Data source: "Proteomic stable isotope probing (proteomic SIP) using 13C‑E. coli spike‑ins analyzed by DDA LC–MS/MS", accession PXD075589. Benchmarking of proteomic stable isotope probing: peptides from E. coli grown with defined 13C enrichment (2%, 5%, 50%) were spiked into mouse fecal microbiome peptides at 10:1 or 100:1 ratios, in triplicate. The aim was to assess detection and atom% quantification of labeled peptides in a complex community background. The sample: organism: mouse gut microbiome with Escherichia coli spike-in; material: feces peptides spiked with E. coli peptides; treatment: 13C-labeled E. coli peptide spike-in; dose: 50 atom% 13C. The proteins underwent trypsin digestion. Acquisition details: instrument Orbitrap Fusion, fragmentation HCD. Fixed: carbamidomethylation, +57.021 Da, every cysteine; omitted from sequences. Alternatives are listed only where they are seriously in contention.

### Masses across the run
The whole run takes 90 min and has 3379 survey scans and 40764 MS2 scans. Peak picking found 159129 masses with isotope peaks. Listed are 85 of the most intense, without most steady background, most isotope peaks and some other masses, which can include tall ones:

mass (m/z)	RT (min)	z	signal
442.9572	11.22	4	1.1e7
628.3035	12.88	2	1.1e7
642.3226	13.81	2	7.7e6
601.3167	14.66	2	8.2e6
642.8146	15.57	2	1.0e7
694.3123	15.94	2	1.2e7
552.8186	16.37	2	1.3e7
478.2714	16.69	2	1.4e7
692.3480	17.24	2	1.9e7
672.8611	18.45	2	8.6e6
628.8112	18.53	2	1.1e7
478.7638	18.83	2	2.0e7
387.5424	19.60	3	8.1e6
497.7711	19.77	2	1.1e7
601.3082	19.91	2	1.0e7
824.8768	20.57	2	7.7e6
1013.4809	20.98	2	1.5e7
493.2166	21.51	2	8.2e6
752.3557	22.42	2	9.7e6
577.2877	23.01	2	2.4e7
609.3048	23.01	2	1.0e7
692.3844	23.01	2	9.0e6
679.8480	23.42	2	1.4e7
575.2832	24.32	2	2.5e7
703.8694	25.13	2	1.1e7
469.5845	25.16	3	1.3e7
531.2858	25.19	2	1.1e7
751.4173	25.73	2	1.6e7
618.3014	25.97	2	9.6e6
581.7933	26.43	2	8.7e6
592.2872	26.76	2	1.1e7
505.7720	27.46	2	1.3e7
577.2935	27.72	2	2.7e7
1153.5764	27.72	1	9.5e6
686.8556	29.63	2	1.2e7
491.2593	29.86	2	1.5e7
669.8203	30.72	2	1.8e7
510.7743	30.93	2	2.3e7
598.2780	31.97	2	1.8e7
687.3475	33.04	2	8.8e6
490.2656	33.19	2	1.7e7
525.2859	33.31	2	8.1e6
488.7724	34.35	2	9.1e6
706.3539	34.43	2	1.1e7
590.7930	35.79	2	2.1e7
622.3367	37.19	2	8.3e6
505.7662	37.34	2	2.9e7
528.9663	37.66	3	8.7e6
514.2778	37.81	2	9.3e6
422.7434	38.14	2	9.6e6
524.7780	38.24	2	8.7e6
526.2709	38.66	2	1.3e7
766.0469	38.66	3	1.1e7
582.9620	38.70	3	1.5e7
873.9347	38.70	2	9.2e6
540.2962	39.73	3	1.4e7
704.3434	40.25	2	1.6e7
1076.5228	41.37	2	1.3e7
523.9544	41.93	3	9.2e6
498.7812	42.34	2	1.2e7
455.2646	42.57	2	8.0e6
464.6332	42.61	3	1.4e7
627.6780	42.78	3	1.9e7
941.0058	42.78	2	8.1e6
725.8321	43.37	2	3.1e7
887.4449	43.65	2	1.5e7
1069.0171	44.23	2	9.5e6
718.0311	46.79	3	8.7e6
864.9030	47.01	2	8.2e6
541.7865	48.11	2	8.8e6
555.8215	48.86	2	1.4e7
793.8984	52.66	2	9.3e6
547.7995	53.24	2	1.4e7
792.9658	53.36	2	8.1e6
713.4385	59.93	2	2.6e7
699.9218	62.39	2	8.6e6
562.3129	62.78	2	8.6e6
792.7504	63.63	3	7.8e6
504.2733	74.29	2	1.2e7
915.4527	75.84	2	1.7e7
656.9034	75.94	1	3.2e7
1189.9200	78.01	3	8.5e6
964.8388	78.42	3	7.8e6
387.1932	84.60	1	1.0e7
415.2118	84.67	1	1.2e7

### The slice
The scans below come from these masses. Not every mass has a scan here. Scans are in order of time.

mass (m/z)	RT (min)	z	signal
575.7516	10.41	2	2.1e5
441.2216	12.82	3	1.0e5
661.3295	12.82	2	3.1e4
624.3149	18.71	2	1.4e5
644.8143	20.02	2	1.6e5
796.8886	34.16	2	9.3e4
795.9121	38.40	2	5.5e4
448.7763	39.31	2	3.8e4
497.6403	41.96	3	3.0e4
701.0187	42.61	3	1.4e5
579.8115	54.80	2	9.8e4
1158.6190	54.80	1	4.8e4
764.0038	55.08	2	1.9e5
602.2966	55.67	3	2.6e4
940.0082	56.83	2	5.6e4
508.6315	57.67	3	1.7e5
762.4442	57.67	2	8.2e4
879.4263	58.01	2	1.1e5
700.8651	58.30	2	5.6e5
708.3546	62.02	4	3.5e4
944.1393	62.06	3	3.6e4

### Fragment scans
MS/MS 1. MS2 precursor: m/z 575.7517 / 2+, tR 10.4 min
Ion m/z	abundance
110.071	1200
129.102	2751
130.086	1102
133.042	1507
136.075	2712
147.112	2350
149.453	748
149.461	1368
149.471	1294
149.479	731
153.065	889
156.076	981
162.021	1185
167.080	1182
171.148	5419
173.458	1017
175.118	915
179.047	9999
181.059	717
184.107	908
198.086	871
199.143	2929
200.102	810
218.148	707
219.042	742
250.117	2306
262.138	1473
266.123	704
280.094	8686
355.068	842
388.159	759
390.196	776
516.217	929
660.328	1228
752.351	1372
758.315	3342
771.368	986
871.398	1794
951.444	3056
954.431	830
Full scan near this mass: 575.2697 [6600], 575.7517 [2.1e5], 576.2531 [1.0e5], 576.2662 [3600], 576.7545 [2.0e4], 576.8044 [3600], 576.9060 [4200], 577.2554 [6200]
Fragment assignments: y1 at 179.047; y2 at 280.094; b7 at 758.315; imm. Y at 136.075; b8 at 871.398; imm. C(cam) at 133.042; imm. H at 110.071; b4 at 516.217; b9-18 at 954.431; b3 at 388.159; int HQ at 266.123
Possible peptides:
#1 YSHQGGQITC (99%)

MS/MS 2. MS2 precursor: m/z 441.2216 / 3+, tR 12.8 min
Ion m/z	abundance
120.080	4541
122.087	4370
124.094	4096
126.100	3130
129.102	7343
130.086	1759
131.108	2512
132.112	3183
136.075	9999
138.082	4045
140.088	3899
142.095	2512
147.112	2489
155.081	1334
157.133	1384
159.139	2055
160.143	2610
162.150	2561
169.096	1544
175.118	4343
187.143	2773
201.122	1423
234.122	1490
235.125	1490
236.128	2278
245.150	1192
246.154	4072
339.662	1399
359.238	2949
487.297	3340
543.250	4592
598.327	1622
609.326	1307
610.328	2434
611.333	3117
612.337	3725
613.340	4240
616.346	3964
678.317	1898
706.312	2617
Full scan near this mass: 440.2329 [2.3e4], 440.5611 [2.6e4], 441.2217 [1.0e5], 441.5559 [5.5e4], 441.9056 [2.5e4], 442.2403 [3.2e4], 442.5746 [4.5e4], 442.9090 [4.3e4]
Fragment assignments: imm. Y at 136.075; b5 at 543.250; y1 at 175.118; y2 at 246.154; y4 at 487.297; y3 at 359.238; b6 at 706.312; a6 at 678.317; y5-18 at 598.327
Possible peptides:
#1 AREEGYEQIAR (99%)

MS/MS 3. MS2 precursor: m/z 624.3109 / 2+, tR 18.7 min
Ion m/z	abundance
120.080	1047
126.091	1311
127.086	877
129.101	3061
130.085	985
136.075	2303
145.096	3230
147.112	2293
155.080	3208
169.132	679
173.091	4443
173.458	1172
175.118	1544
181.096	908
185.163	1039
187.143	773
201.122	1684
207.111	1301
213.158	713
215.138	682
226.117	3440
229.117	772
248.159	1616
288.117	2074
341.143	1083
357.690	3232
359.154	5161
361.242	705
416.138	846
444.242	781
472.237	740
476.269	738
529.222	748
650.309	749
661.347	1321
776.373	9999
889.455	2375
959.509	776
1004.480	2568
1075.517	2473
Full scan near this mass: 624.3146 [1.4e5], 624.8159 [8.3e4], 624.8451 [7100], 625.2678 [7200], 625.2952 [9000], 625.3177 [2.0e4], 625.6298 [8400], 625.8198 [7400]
Fragment assignments: -
Possible peptides: no confident match

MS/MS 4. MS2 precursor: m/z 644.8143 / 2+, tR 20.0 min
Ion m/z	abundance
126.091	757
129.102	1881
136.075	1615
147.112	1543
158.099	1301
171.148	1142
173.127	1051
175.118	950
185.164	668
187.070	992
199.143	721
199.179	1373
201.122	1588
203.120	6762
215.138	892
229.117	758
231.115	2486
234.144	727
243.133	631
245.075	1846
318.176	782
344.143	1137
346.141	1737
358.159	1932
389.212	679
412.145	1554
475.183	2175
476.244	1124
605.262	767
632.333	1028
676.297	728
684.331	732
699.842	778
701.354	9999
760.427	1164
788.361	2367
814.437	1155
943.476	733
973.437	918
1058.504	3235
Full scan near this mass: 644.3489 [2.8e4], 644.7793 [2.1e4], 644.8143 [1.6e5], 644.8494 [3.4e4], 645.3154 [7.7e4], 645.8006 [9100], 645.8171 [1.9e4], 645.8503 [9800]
Fragment assignments: y7 at 701.354; a2 at 203.120; y10 at 1058.504; b2 at 231.115; b4 at 475.183; int DEL at 358.159; y1-18 at 129.102; int DE at 245.075; b3 at 346.141; y1 at 147.112; y8 at 814.437; int VDE at 344.143; y5 at 476.244; int EL-28 at 215.138; y3 at 318.176; y9 at 943.476; y7-17 at 684.331; y4 at 389.212; int EL at 243.133
Possible peptides:
#1 MVDELPQSANGK (99%)

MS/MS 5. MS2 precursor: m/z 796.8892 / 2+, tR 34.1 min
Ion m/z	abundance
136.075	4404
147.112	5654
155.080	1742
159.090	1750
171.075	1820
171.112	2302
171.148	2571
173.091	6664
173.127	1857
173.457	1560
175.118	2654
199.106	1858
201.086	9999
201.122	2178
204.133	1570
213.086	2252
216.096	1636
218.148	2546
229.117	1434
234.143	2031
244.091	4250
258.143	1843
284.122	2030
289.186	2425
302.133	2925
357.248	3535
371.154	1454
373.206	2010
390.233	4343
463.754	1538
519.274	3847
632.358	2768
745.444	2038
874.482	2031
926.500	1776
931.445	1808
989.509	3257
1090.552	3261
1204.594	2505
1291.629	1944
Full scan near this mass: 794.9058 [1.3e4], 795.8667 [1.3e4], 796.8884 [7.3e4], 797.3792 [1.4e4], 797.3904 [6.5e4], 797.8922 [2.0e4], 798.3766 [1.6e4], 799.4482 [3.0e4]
Fragment assignments: b2 at 201.086; a2 at 173.091; y1 at 147.112; y4 at 390.233; y5 at 519.274; y10 at 1090.552; y9 at 989.509; b3 at 302.133; y6 at 632.358; y2 at 218.148; y11 at 1204.594; y3 at 289.186; y2-17 at 201.122; y7 at 745.444; y8 at 874.482; b3-18 at 284.122; y4-17 at 373.206; y12 at 1291.629; int NT at 216.096; b4-18 at 371.154
Possible peptides:
#1 AETSNTDELLETAAK (99%)

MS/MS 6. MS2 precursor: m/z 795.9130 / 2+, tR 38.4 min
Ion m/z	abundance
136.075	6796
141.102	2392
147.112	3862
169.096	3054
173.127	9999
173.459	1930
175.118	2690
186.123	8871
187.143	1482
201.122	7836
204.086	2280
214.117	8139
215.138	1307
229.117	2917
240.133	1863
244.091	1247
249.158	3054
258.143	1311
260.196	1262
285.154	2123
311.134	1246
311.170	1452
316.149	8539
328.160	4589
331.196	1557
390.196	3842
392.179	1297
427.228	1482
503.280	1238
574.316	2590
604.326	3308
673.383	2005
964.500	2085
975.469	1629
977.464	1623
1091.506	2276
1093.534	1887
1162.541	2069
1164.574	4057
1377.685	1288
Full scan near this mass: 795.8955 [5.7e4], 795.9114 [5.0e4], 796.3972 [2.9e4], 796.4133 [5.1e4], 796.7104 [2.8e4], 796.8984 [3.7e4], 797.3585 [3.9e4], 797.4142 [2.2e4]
Fragment assignments: a2 at 186.123; b2 at 214.117; imm. Y at 136.075; b3 at 328.160; y10 at 1164.574; y1 at 147.112; y5 at 574.316; int NVA at 285.154; y8 at 964.500; y6 at 673.383; y9 at 1093.534; b4 at 427.228; y12 at 1377.685; y2 at 260.196; b3-17 at 311.134
Possible peptides:
#1 NVNVAEYQVGQEIK (99%)

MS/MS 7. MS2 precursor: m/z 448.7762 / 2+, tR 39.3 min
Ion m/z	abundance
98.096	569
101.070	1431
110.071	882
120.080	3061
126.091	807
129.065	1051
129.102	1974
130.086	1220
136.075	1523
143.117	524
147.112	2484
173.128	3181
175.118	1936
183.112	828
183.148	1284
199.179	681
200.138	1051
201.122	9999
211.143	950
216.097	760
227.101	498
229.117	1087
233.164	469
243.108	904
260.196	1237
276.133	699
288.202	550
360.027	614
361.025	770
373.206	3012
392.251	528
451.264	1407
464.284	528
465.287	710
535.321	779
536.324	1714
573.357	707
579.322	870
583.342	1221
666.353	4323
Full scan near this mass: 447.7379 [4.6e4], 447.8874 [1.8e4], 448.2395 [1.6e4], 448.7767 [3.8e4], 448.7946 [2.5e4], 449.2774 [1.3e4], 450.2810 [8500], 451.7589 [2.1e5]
Fragment assignments: b2 at 201.122; a2 at 173.128; y3 at 373.206; y1 at 147.112; y1-18 at 129.102; y5 at 583.342; y1-17 at 130.086; b2-18 at 183.112
Possible peptides:
#1 LSIPIEPK (90%)

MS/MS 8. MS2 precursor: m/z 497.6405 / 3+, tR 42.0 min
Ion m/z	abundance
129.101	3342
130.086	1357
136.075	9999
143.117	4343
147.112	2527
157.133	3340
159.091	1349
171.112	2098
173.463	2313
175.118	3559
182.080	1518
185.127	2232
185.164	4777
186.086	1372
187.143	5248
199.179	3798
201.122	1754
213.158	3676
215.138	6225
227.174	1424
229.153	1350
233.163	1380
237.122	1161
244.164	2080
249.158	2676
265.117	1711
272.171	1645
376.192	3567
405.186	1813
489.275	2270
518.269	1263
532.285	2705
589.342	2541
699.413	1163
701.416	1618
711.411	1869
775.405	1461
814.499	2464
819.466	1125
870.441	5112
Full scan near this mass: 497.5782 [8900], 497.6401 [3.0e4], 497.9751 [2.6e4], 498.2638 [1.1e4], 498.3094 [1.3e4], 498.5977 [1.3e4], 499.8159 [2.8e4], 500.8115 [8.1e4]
Fragment assignments: a2 at 185.164; b2 at 213.158; y1-18 at 129.101; y1 at 147.112; y11-18^2+ at 489.275; y7 at 711.411; y1-17 at 130.086
Possible peptides:
#1 VLIIGAGGVGTVVAHK (60%)

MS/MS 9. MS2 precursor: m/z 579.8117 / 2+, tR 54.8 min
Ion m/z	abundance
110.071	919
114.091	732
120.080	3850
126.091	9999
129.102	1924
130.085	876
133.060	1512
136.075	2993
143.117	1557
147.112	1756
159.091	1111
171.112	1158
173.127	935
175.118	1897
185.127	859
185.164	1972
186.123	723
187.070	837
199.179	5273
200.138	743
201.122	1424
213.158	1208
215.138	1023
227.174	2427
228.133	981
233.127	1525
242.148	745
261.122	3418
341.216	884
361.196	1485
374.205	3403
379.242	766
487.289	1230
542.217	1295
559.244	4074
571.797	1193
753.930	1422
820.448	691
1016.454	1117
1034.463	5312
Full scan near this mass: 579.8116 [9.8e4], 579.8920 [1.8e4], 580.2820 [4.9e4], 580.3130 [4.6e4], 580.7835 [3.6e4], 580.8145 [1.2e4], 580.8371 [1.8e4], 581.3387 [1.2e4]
Fragment assignments: a2 at 199.179; y6 at 559.244; int IPY at 374.205; imm. Y at 136.075; b2 at 227.174; y1 at 133.060; y6-17 at 542.217; b4 at 487.289
Possible peptides:
#1 LIPYLPTGGNN (90%)

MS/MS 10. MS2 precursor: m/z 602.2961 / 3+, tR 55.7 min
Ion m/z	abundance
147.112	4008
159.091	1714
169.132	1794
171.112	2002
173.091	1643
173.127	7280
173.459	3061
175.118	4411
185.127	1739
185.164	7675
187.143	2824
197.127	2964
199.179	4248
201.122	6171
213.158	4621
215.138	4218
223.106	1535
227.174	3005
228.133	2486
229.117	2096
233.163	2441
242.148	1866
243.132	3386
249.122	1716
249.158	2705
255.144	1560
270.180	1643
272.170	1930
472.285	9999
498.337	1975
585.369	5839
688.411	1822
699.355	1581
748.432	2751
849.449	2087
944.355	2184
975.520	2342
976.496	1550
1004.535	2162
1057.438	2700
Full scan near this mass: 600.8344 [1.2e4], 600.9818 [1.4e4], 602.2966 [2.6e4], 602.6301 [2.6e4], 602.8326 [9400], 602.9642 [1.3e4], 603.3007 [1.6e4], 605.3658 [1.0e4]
Fragment assignments: y4 at 472.285; y5 at 585.369; y1 at 175.118; y6 at 748.432; b9 at 1057.438; y4-17^2+ at 228.133; b8 at 944.355; y2 at 272.170; a2 at 173.091; y2-17 at 255.144
Possible peptides:
#1 AENMHMTELYLSLPR (90%)

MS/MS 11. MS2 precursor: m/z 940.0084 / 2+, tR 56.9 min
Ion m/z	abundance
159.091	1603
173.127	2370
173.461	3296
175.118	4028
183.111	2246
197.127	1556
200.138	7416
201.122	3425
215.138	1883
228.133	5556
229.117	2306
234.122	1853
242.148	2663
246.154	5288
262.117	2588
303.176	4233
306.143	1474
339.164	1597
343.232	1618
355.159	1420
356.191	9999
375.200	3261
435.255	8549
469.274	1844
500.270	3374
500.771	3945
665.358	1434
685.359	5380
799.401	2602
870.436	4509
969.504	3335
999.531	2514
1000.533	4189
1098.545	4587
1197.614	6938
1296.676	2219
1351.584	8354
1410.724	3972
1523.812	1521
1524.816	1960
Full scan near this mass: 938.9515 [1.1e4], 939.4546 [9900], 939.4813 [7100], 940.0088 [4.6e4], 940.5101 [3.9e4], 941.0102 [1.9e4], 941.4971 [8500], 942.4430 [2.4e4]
Fragment assignments: b3 at 356.191; a2 at 200.138; y11 at 1197.614; b2 at 228.133; y6 at 685.359; y2 at 246.154; y10 at 1098.545; y8 at 870.436; y1 at 175.118; y13 at 1410.724; int VE-28 at 201.122; y9 at 969.504; int IQ at 242.148; y7 at 799.401; int VE at 229.117; y12 at 1296.676; y14 M+1 at 1524.816; b4 at 469.274; b3-17 at 339.164; y14 at 1523.812; b6-17 at 665.358
Possible peptides:
#1 NIQINVVEVANPNLDAR (99%)

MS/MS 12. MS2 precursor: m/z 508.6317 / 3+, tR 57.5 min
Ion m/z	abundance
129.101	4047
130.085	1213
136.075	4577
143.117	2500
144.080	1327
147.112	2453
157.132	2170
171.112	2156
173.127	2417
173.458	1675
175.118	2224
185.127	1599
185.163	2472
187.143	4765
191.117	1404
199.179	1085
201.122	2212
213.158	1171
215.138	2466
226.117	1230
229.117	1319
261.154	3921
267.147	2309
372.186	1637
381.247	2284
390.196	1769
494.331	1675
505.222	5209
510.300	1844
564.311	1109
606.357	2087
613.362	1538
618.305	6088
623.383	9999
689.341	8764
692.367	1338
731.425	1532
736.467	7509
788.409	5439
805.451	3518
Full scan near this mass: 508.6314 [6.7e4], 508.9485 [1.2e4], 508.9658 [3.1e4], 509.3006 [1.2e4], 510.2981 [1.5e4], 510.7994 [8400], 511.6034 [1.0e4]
Fragment assignments: b6 at 623.383; y6 at 689.341; b7 at 736.467; y5 at 618.305; y7 at 788.409; y4 at 505.222; y1-18 at 129.101; y2 at 261.154; int LG-28 at 143.117; int IV-28 at 185.163; y1 at 147.112; int PLGL at 381.247; int LD-28 at 201.122; int AL-28 at 157.132; int LG at 171.112; b6-17 at 606.357; b5 at 510.300; y3 at 390.196; int PLGLI at 494.331; y3-18 at 372.186; int AL at 185.127; int LD at 229.117; b2-17 at 226.117; y1-17 at 130.085; int IV at 213.158
Possible peptides:
#1 KNPLGLIVALDENK (99%)

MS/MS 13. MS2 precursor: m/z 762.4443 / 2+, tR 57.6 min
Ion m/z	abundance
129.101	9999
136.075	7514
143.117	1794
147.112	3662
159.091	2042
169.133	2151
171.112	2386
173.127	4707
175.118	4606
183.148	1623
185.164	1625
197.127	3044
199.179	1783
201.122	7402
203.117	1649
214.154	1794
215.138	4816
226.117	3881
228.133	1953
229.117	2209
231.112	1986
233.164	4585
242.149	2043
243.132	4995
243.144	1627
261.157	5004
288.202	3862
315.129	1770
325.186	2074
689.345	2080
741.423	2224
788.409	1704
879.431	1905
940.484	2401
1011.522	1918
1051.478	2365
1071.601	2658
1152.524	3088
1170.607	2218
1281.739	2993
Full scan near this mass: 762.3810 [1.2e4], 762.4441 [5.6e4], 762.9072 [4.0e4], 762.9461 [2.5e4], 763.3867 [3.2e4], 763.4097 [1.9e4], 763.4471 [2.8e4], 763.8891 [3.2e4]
The same neutral mass as scan 12, at another charge and at about the same time. Recurring here: that scan's y1, y2, y6 and y7.
Fragment assignments: y1-18 at 129.101; y2 at 261.157; b2-17 at 226.117; y1 at 147.112; y12 at 1281.739; y10 at 1071.601; y6 at 689.345; y7 at 788.409; b2 at 243.144
Possible peptides:
#1 KNPLGLIVALDENK (90%)

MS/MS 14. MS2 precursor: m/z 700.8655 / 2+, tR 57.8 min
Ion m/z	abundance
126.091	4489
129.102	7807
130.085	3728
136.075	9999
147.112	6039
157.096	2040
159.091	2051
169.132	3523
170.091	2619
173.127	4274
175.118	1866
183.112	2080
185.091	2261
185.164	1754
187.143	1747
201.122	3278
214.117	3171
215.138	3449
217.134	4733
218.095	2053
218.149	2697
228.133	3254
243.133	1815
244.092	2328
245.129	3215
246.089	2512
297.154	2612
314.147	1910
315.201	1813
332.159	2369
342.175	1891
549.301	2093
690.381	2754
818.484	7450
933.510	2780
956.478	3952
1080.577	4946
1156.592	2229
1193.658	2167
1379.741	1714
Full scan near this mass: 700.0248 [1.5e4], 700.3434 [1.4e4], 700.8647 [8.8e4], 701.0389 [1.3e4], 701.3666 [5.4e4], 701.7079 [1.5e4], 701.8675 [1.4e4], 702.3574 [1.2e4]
Fragment assignments: imm. Y at 136.075; y1-18 at 129.102; y1 at 147.112; a2 at 217.134; y8 at 956.478; y1-17 at 130.085; b2 at 245.129; b3 at 332.159; y10 at 1156.592; b3-18 at 314.147
Possible peptides:
#1 FPSLGALYNYQK (90%)

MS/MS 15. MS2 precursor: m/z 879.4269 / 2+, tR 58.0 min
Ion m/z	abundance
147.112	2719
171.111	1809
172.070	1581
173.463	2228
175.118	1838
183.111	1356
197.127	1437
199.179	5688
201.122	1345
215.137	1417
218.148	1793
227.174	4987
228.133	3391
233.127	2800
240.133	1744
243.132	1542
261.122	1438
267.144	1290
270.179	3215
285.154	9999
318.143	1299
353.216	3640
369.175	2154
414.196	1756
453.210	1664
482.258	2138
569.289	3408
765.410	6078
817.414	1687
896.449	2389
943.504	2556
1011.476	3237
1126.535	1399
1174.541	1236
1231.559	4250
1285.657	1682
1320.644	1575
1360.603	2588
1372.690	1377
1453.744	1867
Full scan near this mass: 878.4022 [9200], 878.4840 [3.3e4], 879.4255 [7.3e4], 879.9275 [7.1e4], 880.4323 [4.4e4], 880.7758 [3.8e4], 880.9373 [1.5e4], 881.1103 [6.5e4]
Fragment assignments: b3 at 285.154; y7 at 765.410; y11 at 1231.559; y5 at 569.289; b2 at 228.133; y9 at 1011.476; y1 at 147.112; y12 at 1360.603; y8 at 896.449; y4 at 482.258; int GL at 171.111; int NGLE at 414.196; int NG at 172.070; int LE at 243.132; int PV at 197.127; int LE-28 at 215.137; b3-18 at 267.144; y10 at 1174.541
Possible peptides:
#1 INGLEGYDMPVSSFTK (99%)

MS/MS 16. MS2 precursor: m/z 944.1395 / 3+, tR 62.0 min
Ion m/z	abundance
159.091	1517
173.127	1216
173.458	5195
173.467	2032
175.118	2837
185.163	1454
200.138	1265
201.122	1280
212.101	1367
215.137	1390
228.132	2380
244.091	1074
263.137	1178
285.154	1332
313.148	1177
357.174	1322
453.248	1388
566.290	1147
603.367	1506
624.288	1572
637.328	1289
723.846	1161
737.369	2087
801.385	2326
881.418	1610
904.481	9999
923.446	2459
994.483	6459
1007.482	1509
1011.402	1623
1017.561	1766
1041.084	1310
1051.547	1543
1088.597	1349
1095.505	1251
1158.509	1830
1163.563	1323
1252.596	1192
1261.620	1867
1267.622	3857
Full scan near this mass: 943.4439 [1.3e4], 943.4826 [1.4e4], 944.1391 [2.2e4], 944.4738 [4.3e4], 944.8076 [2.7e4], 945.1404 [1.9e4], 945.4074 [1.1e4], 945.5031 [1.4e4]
Fragment assignments: y9 at 904.481; b8 at 994.483; y12 at 1267.622; b7 at 923.446; b6 at 737.369; b16-18^2+ at 881.418; b5 at 624.288; y10 at 1051.547; imm. W at 159.091; int PN at 212.101; y6 at 637.328; y2-17 at 201.122; y2-18 at 200.138; int PNT at 313.148; b13-18^2+ at 723.846; y5 at 566.290
Possible peptides:
#1 HYSHVLWAPNTASVDTFPGLANAYAK (90%)

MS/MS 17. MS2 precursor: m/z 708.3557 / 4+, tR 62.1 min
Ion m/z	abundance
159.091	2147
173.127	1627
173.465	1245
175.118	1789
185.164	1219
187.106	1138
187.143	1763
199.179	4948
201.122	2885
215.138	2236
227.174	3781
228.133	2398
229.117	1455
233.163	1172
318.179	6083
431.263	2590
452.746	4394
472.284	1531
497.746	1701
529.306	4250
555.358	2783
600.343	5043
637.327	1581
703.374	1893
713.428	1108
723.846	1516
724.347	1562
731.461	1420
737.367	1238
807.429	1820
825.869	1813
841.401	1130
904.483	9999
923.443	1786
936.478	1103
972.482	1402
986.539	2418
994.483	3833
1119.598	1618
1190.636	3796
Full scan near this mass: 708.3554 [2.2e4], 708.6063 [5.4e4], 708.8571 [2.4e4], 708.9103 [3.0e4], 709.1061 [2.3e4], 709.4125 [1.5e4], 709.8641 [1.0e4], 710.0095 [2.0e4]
Same neutral mass as scan 16, at another charge and at about the same time. Recurring here: that scan's b6, b7, b8, y6 and y9.
Fragment assignments: y9 at 904.483; y9^2+ at 452.746; b8 at 994.483; y2-17 at 201.122; imm. W at 159.091; y8 at 807.429; b7 at 923.443; b8^2+ at 497.746; y6 at 637.327; b13-18^2+ M+1 at 724.347; b13-18^2+ at 723.846; b6 at 737.367
Possible peptides:
#1 HYSHVLWAPNTASVDTFPGLANAYAK (60%)

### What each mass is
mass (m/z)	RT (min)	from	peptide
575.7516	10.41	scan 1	YSHQGGQITC
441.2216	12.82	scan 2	AREEGYEQIAR
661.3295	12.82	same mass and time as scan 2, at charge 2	AREEGYEQIAR
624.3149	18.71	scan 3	no label
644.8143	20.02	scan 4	MVDELPQSANGK
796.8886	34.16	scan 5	AETSNTDELLETAAK
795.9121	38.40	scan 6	NVNVAEYQVGQEIK
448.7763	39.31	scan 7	LSIPIEPK
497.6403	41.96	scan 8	VLIIGAGGVGTVVAHK (uncertain)
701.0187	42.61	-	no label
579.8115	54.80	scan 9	LIPYLPTGGNN
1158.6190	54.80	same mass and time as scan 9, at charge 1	LIPYLPTGGNN
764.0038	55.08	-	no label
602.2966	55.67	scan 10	AENMHMTELYLSLPR
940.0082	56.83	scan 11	NIQINVVEVANPNLDAR
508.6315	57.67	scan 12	KNPLGLIVALDENK
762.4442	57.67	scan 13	KNPLGLIVALDENK
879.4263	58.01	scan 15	INGLEGYDMPVSSFTK
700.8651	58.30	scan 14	FPSLGALYNYQK
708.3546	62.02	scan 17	HYSHVLWAPNTASVDTFPGLANAYAK (uncertain)
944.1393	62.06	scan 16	HYSHVLWAPNTASVDTFPGLANAYAK